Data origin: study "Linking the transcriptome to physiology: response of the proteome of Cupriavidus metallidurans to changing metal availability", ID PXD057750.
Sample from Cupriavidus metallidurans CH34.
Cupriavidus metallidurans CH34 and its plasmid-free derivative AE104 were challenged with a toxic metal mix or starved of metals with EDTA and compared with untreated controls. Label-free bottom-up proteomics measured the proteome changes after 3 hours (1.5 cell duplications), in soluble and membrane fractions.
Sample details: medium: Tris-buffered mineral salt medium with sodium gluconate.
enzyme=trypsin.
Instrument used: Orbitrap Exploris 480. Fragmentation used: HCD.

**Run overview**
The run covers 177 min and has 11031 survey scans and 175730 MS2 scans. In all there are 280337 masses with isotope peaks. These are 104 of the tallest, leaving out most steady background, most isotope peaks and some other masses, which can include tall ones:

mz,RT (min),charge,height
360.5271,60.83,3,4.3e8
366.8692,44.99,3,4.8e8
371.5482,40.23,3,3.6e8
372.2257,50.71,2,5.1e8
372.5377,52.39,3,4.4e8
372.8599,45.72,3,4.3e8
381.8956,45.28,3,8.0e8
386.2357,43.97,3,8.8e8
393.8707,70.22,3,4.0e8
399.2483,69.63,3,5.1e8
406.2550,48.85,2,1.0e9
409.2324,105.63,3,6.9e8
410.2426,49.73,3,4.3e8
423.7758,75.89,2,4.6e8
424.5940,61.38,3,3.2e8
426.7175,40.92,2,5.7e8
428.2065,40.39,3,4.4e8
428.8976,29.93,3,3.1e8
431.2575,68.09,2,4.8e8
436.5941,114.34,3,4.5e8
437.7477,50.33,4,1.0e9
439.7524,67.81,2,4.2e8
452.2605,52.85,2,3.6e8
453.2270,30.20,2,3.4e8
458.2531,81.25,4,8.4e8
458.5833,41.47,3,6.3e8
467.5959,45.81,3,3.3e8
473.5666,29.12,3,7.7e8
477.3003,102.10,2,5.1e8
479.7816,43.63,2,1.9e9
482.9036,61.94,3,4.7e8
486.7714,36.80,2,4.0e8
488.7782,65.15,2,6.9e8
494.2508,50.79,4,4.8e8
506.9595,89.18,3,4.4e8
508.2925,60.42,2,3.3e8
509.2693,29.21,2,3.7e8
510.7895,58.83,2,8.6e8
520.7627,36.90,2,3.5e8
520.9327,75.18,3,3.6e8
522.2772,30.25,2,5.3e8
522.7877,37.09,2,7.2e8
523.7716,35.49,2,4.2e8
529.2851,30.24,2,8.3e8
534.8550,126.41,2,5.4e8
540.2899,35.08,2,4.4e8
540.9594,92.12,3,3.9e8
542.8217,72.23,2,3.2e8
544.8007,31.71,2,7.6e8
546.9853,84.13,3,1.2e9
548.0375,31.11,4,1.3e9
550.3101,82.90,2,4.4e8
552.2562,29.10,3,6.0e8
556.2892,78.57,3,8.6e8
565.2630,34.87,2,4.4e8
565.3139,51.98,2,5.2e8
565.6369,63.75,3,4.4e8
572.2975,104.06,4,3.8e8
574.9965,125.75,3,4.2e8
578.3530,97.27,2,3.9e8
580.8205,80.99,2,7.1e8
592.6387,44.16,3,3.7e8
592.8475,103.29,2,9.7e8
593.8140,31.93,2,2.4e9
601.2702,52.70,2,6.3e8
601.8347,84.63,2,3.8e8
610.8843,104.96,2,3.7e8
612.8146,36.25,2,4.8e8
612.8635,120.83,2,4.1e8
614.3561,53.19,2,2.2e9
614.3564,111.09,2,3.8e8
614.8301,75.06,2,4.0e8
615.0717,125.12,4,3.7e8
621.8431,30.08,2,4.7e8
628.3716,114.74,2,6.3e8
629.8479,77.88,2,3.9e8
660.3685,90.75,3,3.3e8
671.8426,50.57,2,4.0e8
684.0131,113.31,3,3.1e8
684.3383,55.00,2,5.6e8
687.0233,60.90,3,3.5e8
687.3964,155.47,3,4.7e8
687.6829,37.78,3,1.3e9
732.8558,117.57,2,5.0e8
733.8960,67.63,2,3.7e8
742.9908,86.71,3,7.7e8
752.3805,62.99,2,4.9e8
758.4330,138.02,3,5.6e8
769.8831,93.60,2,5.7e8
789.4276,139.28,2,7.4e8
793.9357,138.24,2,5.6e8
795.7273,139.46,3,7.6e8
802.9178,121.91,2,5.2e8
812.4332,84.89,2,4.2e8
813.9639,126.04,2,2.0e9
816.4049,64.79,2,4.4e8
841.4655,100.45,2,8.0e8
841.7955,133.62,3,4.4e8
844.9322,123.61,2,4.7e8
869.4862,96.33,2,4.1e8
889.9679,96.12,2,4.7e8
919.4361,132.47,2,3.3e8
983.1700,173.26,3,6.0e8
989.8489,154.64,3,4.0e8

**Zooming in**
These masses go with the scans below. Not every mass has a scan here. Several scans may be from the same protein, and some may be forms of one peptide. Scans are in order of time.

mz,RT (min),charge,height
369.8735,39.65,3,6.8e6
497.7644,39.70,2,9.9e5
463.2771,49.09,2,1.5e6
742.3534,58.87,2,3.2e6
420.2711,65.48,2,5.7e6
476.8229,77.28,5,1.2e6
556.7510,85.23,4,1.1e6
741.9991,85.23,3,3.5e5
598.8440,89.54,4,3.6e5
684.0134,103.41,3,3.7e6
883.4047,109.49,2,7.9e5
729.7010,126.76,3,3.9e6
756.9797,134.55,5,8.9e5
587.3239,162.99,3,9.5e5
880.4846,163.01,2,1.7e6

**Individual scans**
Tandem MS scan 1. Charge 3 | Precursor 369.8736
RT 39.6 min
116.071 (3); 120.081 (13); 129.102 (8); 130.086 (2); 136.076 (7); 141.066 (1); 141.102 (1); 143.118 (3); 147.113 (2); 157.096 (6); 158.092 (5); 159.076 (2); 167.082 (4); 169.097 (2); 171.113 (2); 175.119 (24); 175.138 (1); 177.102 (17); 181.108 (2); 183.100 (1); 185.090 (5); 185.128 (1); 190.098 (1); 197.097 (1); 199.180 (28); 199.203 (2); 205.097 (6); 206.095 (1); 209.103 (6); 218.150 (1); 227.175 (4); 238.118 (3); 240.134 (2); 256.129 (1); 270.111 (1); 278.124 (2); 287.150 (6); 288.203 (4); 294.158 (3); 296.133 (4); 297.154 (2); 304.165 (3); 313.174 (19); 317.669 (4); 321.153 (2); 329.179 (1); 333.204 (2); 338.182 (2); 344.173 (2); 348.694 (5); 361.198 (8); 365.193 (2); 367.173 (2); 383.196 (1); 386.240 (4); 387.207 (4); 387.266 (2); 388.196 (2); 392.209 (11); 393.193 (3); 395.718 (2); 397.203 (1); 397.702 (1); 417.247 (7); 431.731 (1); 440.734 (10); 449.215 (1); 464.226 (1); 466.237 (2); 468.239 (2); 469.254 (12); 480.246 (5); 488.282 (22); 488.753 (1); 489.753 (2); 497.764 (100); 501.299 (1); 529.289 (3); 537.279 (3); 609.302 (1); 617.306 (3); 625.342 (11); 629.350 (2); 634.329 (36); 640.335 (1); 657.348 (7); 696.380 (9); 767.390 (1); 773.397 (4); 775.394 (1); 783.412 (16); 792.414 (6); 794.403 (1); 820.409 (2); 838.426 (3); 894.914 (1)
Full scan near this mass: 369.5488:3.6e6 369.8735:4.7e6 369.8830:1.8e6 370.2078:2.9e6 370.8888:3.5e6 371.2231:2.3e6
Matches:
1) LGFRPAQYR	0.99
From: Alanine racemase (alr, Q1LNJ3)
Peak annotations: 120.081 is F immonium | 136.076 is Y immonium | 141.102 is int PA-CO | 143.118 is a2 | 158.092 is y1-NH3 | 169.097 is int PA | 171.113 is b2 | 175.119 is y1 | 177.102 is int GF-CO | 205.097 is int GF | 297.154 is int PAQ | 313.174 is b6-NH3^2 | 317.669 is y5^2 | 321.153 is y2-NH3 | 338.182 is y2 | 361.198 is int GFR | 387.207 is y6-NH3^2 | 395.718 is y6^2 | 449.215 is y3-NH3 | 466.237 is y3 | 469.254 is y7^2 | 497.764 is y8^2 | 537.279 is y4 | 617.306 is y5-NH3 | 625.342 is b6-NH3 | 634.329 is y5 | 773.397 is y6-NH3
Likely co-fragmented peptide: LLPSAHAIER [z=3] - 227.175 is b2 | 417.247 is y3 | 488.282 is y4 | 696.380 is y6 | 783.412 is y7

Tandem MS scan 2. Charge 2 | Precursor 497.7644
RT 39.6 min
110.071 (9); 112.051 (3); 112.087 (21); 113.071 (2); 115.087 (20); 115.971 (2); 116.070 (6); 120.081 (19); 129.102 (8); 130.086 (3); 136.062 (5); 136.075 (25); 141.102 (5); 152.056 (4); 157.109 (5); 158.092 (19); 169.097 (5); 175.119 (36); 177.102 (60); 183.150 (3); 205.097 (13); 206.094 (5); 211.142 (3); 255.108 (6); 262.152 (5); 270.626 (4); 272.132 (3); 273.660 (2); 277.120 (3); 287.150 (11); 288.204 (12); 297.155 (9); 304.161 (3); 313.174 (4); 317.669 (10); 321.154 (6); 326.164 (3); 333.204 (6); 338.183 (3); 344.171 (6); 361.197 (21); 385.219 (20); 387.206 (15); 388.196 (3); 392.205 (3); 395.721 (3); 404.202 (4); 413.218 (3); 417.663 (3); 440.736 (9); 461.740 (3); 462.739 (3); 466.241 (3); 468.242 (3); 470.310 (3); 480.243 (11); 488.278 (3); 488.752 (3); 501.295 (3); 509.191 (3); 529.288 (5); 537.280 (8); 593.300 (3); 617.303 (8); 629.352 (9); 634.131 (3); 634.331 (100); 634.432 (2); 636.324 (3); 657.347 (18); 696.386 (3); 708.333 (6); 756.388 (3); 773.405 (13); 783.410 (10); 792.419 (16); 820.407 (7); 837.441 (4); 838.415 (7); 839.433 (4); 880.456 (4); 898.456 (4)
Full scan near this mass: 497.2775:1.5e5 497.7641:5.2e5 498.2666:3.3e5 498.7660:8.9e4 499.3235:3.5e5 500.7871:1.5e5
Against scan 1, the neutral mass is about 113.08 Da lighter. Shared peaks include that scan's y1, y2, y3, y4, y5, y5^2 and y6^2.
Matches:
1) GFRPAQYR	0.99
From: Alanine racemase (alr, Q1LNJ3)
Peak annotations: 112.087 is R-NH3 immonium | 120.081 is F immonium | 136.075 is Y immonium | 141.102 is int PA-CO | 157.109 is y1-H2O | 158.092 is y1-NH3 | 169.097 is int PA | 175.119 is y1 | 177.102 is a2 | 205.097 is b2 | 297.155 is int PAQ | 317.669 is y5^2 | 321.154 is y2-NH3 | 333.204 is a3 | 338.183 is y2 | 344.171 is b3-NH3 | 361.197 is b3 | 387.206 is y6-NH3^2 | 395.721 is y6^2 | 466.241 is y3 | 501.295 is a5 | 529.288 is b5 | 537.280 is y4 | 617.303 is y5-NH3 | 629.352 is a6 | 634.331 is y5 | 657.347 is b6 | 773.405 is y6-NH3 | 792.419 is a7 | 820.407 is b7

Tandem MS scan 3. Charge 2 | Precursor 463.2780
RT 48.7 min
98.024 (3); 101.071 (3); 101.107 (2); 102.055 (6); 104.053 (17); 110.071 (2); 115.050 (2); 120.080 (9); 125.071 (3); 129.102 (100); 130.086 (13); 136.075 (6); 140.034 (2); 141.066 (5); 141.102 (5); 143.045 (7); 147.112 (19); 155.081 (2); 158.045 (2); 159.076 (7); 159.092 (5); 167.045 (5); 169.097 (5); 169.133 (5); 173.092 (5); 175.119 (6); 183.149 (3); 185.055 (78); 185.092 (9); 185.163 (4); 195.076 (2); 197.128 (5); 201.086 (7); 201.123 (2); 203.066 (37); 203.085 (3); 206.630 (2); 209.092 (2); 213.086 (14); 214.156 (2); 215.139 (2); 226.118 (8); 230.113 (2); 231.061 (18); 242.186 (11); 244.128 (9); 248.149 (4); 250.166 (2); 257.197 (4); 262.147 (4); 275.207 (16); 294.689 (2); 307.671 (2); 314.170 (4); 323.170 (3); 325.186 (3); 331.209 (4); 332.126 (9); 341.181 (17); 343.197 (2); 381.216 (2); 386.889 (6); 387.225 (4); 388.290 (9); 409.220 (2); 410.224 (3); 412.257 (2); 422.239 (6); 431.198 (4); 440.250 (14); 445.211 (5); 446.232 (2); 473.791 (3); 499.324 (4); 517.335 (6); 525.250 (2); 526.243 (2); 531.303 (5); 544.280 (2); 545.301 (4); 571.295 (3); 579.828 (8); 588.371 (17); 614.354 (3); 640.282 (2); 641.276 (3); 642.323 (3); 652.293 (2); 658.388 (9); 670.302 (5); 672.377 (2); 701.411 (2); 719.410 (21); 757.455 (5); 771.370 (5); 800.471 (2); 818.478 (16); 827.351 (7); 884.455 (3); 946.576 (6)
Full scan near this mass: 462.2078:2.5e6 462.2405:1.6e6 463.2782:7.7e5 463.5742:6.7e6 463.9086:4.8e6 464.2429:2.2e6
Matches:
1) APVLVDGVR	0.85
From: Alanine racemase (alr, Q1LNJ3)
Peak annotations: 141.102 is a2 | 169.097 is b2 | 175.119 is y1 | 331.209 is y3 | 446.232 is y4 | 545.301 is y5 | 658.388 is y6 | 757.455 is y7

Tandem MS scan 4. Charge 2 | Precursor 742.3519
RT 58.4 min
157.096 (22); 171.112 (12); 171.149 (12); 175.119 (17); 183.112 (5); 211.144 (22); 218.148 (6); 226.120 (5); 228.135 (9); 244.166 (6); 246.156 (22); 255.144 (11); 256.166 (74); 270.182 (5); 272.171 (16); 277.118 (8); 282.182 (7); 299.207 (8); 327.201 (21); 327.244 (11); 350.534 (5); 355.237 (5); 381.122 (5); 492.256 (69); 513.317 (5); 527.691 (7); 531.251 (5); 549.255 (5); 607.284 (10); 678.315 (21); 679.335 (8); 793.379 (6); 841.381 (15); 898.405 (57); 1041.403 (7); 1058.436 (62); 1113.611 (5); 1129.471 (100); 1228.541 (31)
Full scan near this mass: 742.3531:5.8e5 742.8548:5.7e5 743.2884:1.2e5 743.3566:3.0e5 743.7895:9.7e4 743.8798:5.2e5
Matches:
1) VGVVAC[+57.0215]GYADGYPR	0.99
From: Alanine racemase (alr, Q1LNJ3)
Peak annotations: 157.096 is b2 | 171.112 is int VA | 175.119 is y1 | 255.144 is y2-NH3 | 256.166 is b3 | 270.182 is int VVA | 272.171 is y2 | 327.201 is int GVVA | 355.237 is b4 | 381.122 is int C[+57.0215]GY | 492.256 is y4 | 607.284 is y5 | 678.315 is y6 | 841.381 is y7 | 898.405 is y8 | 1041.403 is y9-NH3 | 1058.436 is y9 | 1129.471 is y10 | 1228.541 is y11

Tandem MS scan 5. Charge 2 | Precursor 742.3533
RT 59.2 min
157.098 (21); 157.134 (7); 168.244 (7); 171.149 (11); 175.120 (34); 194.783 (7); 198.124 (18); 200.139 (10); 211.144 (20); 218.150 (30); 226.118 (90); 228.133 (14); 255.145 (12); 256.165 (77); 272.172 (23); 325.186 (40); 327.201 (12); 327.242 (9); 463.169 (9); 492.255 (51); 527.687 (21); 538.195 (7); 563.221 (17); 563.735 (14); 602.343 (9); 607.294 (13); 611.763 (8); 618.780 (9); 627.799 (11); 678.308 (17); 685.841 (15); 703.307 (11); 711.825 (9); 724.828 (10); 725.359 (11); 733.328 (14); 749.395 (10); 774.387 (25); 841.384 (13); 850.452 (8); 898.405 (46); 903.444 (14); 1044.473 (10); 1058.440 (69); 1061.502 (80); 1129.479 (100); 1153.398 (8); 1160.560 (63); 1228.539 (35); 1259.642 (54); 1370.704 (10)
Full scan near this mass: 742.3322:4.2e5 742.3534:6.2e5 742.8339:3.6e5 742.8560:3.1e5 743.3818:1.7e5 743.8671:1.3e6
The same precursor as scan 4. Recurring here: that scan's y2, y4, y5, y7, y8, y9, y10 and y11.
Matches:
1) VGVVAC[+57.0215]GYADGYPR	0.99
From: Alanine racemase (alr, Q1LNJ3)
Peak annotations: 157.098 is b2 | 175.120 is y1 | 255.145 is y2-NH3 | 256.165 is b3 | 272.172 is y2 | 327.201 is int GVVA | 492.255 is y4 | 607.294 is y5 | 841.384 is y7 | 898.405 is y8 | 1058.440 is y9 | 1129.479 is y10 | 1228.539 is y11

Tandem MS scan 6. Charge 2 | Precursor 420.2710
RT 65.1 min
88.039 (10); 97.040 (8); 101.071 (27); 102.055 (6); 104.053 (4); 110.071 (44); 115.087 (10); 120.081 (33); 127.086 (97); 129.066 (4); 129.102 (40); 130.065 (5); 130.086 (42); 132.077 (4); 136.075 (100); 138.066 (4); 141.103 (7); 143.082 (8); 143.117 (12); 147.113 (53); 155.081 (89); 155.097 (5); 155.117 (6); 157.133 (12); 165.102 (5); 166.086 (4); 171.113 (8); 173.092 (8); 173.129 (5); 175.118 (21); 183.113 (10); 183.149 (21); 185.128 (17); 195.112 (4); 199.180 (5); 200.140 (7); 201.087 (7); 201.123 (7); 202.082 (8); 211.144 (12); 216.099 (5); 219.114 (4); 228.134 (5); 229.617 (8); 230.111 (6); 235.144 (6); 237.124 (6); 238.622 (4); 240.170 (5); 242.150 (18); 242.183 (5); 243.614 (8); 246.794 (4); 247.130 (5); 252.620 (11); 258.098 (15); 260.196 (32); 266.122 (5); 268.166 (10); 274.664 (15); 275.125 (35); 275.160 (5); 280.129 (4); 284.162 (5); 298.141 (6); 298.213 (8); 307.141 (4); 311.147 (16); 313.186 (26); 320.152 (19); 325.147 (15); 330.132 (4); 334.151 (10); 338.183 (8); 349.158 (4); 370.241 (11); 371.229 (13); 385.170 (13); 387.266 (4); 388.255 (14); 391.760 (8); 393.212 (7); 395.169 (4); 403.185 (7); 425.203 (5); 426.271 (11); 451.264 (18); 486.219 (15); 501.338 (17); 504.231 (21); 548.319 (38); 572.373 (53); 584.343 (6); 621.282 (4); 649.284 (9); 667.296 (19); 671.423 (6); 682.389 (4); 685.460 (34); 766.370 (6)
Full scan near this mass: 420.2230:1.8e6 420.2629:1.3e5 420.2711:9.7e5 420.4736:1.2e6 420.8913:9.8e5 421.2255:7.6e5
Matches:
1) GPLAIQLK	0.99
From: Alanine racemase (alr, Q1LNJ3)
Peak annotations: 101.071 is Q immonium | 127.086 is a2 | 129.102 is y1-H2O | 130.086 is y1-NH3 | 147.113 is y1 | 155.081 is b2 | 240.170 is a3 | 260.196 is y2 | 268.166 is b3 | 298.213 is int LAI | 313.186 is int AIQ | 370.241 is y3-H2O | 371.229 is y3-NH3 | 388.255 is y3 | 391.760 is y7^2 | 426.271 is int LAIQ | 501.338 is y4 | 572.373 is y5 | 685.460 is y6

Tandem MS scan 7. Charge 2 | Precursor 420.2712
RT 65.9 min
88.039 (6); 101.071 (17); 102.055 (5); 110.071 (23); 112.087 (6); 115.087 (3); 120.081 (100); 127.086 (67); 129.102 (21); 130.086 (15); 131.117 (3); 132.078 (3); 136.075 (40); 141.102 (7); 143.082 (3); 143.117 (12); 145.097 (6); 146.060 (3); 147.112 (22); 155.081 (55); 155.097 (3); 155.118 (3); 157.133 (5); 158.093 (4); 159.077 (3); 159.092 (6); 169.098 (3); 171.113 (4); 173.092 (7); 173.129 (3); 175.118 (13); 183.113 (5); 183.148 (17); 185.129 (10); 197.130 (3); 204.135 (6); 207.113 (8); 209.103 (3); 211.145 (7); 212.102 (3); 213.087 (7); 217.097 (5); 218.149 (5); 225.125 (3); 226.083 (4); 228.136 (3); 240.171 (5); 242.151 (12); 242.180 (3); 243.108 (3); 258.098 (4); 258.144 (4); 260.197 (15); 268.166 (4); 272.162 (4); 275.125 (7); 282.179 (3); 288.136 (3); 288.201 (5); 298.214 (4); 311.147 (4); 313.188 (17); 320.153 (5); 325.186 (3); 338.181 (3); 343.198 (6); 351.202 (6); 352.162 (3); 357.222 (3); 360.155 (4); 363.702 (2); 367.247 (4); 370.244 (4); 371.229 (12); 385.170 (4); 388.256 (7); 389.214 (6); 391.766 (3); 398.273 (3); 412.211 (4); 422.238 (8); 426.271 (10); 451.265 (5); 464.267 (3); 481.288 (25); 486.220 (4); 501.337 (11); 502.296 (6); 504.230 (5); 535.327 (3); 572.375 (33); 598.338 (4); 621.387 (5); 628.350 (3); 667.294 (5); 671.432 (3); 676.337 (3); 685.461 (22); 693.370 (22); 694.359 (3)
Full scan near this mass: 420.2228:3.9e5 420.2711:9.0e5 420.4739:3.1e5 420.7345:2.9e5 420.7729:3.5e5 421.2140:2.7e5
Same precursor as scan 6. The peaks in common include that scan's b2, b3, y1, y2, y3, y4, y5 and y6.
Matches:
1) GPLAIQLK	0.99
From: Alanine racemase (alr, Q1LNJ3)
Peak annotations: 101.071 is Q immonium | 127.086 is a2 | 129.102 is y1-H2O | 130.086 is y1-NH3 | 147.112 is y1 | 155.081 is b2 | 240.171 is a3 | 260.197 is y2 | 268.166 is b3 | 282.179 is int PLA | 298.214 is int LAI | 313.188 is int AIQ | 370.244 is y3-H2O | 371.229 is y3-NH3 | 388.256 is y3 | 426.271 is int LAIQ | 501.337 is y4 | 572.375 is y5 | 685.461 is y6

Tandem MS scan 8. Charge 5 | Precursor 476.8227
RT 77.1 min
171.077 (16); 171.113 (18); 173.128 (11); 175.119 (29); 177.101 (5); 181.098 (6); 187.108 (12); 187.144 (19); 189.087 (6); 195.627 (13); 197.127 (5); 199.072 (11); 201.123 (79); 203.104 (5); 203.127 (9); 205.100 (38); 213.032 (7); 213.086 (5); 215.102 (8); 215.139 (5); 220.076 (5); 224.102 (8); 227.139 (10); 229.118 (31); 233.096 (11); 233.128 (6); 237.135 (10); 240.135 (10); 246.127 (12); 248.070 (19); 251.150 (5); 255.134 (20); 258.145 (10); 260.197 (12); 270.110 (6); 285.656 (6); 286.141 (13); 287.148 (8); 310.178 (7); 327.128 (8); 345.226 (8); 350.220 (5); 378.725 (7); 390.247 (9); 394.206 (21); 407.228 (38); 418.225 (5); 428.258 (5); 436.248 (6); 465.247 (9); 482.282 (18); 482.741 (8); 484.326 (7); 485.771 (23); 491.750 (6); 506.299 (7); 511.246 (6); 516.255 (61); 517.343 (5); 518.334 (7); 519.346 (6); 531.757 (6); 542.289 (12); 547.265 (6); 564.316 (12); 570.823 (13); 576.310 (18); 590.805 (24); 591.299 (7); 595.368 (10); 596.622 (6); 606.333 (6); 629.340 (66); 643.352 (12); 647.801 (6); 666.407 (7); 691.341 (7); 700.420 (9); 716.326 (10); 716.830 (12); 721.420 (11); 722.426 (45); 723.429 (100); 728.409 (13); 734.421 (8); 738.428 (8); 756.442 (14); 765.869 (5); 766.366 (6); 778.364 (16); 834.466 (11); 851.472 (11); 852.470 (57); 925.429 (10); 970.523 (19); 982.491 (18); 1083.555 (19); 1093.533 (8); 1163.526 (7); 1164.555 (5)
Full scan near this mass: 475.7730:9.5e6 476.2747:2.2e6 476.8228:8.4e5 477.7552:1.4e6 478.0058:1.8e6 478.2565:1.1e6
Matches:
1) TMSC[+57.0215]IGSIVHMTHFSDADSKR	0.90
From: Alanine racemase (alr, Q1LNJ3)
Peak annotations: 175.119 is y1 | 195.627 is y3^2 | 205.100 is a2 | 233.096 is b2 | 390.247 is y3 | 531.757 is y9^2 | 576.310 is y5 | 596.622 is y16^3 | 647.801 is y11^2 | 691.341 is y6 | 716.326 is y12^2 | 716.830 is y12^2 13C | 765.869 is y13^2 | 766.366 is y13^2 13C | 778.364 is y7 | 925.429 is y8 | 1163.526 is y10
Likely co-fragmented peptide: FRPDLVPTEEELHAVR [z=4] - 345.226 is y3 | 482.282 is y4 | 516.255 is b4 | 595.368 is y5 | 629.340 is b5 | 728.409 is b6 | 982.491 is y8

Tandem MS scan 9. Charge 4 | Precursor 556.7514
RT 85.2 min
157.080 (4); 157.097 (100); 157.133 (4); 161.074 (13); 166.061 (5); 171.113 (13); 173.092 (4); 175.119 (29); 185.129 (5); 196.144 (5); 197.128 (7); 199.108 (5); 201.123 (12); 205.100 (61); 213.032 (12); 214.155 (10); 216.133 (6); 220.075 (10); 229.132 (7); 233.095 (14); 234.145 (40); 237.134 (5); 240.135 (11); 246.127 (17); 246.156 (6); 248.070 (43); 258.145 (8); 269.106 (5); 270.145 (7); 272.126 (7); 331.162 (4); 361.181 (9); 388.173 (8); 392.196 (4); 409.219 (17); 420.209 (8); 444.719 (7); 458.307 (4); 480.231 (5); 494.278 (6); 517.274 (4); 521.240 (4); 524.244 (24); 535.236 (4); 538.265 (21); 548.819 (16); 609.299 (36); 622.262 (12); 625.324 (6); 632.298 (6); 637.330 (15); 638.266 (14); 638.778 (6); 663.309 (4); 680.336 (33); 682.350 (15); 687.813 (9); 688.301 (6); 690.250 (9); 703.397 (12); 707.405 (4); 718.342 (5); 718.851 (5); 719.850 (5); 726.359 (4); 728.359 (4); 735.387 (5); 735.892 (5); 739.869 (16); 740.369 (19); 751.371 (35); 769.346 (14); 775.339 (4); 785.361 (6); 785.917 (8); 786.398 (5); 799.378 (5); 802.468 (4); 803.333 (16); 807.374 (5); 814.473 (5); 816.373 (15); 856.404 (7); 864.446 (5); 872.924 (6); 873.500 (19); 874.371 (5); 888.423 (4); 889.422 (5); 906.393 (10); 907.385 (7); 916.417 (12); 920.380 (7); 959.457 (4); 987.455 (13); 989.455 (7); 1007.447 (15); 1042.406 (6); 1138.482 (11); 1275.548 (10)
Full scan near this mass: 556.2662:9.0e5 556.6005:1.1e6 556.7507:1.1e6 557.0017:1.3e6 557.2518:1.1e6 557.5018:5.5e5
Compared with scan 8, the neutral mass is about 156.10 Da lighter. The peaks in common include that scan's b2. Shifted by that mass: that scan's y3 to 234.145 (y2 here), y5 to 420.209 (y4 here), y6 to 535.236 (y5 here), y7 to 622.262 (y6 here), y8 to 769.346 (y7 here).
Matches:
1) TMSC[+57.0215]IGSIVHMTHFSDADSK	0.99
From: Alanine racemase (alr, Q1LNJ3)
Peak annotations: 205.100 is a2 | 216.133 is y2-H2O | 233.095 is b2 | 234.145 is y2 | 240.135 is int IGS-H2O | 258.145 is int IGS | 331.162 is y3-H2O | 420.209 is y4 | 535.236 is y5 | 622.262 is y6 | 638.266 is y11^2 | 687.813 is y12^2 | 769.346 is y7 | 807.374 is y15-H2O^2 | 816.373 is y15^2 | 872.924 is y16^2 | 906.393 is y8 | 987.455 is y18-H2O^2 | 1007.447 is y9 | 1138.482 is y10 | 1275.548 is y11

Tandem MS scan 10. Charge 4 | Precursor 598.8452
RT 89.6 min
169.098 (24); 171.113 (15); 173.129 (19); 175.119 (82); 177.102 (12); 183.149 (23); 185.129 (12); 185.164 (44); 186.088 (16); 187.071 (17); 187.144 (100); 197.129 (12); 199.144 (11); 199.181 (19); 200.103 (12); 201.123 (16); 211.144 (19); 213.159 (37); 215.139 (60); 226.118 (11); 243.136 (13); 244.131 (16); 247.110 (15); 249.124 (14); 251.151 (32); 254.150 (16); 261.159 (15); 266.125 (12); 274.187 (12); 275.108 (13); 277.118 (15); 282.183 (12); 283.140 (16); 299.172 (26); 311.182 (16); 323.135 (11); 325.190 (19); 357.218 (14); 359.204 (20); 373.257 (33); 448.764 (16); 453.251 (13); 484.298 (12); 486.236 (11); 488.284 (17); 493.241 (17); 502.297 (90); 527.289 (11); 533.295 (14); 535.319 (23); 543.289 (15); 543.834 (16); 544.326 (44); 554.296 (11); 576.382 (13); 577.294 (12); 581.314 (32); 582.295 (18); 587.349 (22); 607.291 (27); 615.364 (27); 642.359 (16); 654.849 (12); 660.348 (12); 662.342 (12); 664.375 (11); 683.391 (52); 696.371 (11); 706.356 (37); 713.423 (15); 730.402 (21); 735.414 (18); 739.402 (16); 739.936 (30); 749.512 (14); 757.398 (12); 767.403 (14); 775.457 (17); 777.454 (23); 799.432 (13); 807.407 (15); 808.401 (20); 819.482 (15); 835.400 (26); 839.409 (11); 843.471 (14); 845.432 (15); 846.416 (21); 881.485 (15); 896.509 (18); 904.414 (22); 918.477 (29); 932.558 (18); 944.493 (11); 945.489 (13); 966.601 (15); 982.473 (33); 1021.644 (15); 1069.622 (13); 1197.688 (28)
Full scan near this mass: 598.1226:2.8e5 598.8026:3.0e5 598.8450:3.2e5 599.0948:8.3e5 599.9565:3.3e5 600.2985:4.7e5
Matches:
1) [+57.0215]-PRPIQAVIHQPALANNLEVVR	0.75
From: Alanine racemase (alr, Q1LNJ3), if the peptide is right
Peak annotations: 175.119 is y1 | 243.136 is y4-NH3^2 | 261.159 is b4^2 | 274.187 is y2 | 282.183 is int PAL | 299.172 is int QAV | 311.182 is b2 | 325.190 is b5^2 | 357.218 is b9^3 | 373.257 is y3 | 502.297 is y4 | 535.319 is b9^2 | 683.391 is b12^2 | 739.936 is b13^2 | 775.457 is b14^2 | 819.482 is b7 | 843.471 is y7 | 896.509 is y8-H2O | 932.558 is b8 | 1069.622 is b9 | 1197.688 is b10

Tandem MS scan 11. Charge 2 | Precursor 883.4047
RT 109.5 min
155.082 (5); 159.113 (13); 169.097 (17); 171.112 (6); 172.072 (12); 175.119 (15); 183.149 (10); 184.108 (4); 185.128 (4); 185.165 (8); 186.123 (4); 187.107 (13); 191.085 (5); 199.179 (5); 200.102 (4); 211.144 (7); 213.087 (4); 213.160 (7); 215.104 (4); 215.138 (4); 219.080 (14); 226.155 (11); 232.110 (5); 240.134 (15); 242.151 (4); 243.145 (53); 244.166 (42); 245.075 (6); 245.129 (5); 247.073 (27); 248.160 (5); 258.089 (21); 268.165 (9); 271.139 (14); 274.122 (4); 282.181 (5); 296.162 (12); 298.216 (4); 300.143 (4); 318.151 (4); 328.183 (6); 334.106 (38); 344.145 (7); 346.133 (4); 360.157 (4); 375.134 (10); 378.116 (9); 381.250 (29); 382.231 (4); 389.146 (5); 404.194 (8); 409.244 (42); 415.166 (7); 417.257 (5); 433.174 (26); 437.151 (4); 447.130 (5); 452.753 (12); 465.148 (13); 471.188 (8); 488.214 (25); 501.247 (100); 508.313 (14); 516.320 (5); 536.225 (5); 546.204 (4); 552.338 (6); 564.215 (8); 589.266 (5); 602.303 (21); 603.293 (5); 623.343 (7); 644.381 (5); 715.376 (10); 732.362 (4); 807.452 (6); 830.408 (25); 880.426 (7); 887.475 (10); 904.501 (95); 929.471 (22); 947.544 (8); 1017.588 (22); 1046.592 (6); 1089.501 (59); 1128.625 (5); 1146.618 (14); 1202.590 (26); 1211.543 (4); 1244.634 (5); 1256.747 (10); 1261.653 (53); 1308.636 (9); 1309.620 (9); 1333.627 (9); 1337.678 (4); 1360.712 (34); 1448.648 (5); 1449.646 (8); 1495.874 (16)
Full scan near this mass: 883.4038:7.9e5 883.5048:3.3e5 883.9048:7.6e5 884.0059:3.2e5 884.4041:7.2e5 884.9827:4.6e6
Matches:
1) VSMDMIC[+57.0215]VDLTPC[+57.0215]PK	0.99
From: Alanine racemase (alr, Q1LNJ3)
Peak annotations: 159.113 is a2 | 169.097 is b2-H2O | 187.107 is b2 | 226.155 is y2-H2O | 244.166 is y2 | 318.151 is b3 | 334.106 is int SMD | 360.157 is int DMI | 375.134 is int C[+57.0215]VD | 378.116 is int MDM | 404.194 is y3 | 415.166 is b4-H2O | 433.174 is b4 | 465.148 is int SMDM | 488.214 is int IC[+57.0215]VD | 501.247 is y4 | 546.204 is b5-H2O | 564.215 is b5 | 602.303 is y5 | 715.376 is y6 | 830.408 is y7 | 929.471 is y8 | 1089.501 is y9 | 1202.590 is y10 | 1333.627 is y11 | 1448.648 is y12 | 1449.646 is y12 13C

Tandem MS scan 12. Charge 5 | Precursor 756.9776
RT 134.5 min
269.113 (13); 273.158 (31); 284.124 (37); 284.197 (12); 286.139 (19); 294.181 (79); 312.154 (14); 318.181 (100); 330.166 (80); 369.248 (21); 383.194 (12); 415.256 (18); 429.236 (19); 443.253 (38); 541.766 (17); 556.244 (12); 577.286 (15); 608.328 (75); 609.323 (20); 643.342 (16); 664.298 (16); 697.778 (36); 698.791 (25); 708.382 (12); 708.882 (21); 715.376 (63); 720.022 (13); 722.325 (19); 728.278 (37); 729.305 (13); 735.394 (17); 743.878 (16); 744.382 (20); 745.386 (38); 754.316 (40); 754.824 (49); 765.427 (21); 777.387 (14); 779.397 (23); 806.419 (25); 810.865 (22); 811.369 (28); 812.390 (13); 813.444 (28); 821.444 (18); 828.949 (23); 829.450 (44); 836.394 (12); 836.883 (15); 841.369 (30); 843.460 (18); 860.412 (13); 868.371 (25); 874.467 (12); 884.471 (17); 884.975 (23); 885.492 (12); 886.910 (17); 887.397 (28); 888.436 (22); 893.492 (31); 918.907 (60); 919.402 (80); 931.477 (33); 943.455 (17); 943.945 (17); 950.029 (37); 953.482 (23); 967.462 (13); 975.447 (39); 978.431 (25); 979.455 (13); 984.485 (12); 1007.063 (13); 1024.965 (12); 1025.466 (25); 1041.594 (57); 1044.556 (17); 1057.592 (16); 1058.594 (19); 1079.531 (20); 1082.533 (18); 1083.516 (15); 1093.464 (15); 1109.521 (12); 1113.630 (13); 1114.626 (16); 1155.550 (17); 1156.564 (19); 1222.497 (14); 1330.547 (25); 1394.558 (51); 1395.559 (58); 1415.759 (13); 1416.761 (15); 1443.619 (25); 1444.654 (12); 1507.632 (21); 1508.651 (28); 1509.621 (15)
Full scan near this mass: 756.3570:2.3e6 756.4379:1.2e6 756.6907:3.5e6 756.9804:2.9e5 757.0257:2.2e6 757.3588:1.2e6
Matches:
1) GIAHQVEAFEAATANLPGEVSMANSAAVLWHPQAHR	0.90
From: Alanine racemase (alr, Q1LNJ3)
Peak annotations: 429.236 is y11^3 | 541.766 is b10^2 | 577.286 is b11^2 | 608.328 is y5 | 643.342 is y11^2 | 720.022 is y20^3 | 743.878 is y13^2 | 744.382 is y13^2 13C | 745.386 is y6 | 779.397 is y14^2 | 806.419 is b8 | 888.436 is y16^2 | 931.477 is y7 | 943.455 is y27^3 | 953.482 is b9 | 1044.556 is y8 | 1079.531 is y20^2 | 1082.533 is b10
Likely co-fragmented peptide: FAVLTDILGDEDHLGDM[+15.9949]DFK [z=3] - 294.181 is y2 | 318.181 is b3 | 556.244 is y4 | 841.369 is y7 | 978.431 is y8 | 1093.464 is y9 | 1222.497 is y10 | 1394.558 is y12 | 1507.632 is y13

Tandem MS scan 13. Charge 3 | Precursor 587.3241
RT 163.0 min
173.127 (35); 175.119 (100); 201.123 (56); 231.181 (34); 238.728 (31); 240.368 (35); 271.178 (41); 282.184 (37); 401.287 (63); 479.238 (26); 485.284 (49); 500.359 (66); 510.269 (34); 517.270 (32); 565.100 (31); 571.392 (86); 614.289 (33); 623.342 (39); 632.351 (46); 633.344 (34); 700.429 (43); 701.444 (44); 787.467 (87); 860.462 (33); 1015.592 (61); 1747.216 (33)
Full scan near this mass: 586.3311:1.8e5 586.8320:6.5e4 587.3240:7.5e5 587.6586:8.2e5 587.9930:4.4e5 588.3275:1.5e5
Matches:
1) AADGFGLLDLSEAVLLR	0.90
From: Alanine racemase (alr, Q1LNJ3)
Peak annotations: 173.127 is int LS-CO | 175.119 is y1 | 201.123 is int LS | 271.178 is y2-NH3 | 401.287 is y3 | 500.359 is y4 | 571.392 is y5 | 614.289 is b7-H2O | 700.429 is y6 | 787.467 is y7 | 1015.592 is y9

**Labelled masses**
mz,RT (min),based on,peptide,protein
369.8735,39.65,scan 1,LGFRPAQYR,alr
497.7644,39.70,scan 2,GFRPAQYR,alr
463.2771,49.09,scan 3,APVLVDGVR,alr
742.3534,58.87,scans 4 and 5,VGVVAC[+57.0215]GYADGYPR,alr
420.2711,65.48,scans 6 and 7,GPLAIQLK,alr
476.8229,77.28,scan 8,TMSC[+57.0215]IGSIVHMTHFSDADSKR,alr
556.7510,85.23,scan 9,TMSC[+57.0215]IGSIVHMTHFSDADSK,alr
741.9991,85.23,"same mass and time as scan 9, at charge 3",TMSC[+57.0215]IGSIVHMTHFSDADSK,alr
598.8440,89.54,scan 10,[+57.0215]-PRPIQAVIHQPALANNLEVVR (uncertain),"alr, if the peptide is right"
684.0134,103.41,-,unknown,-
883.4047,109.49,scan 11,VSMDMIC[+57.0215]VDLTPC[+57.0215]PK,alr
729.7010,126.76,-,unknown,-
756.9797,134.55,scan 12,GIAHQVEAFEAATANLPGEVSMANSAAVLWHPQAHR,alr
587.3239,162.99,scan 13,AADGFGLLDLSEAVLLR,alr
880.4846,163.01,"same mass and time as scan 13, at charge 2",AADGFGLLDLSEAVLLR,alr

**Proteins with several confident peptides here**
- Scans 1, 2, 3, 4, 5, 6, 7, 8, 9, 11, 12 and 13: 10 peptides of Alanine racemase (alr, Q1LNJ3). These scans cover residues 52-68, 116-123, 131-139, 147-203, 265-278, 288-296 and 303-317 of its 368 residues. Scan 10 may belong here too.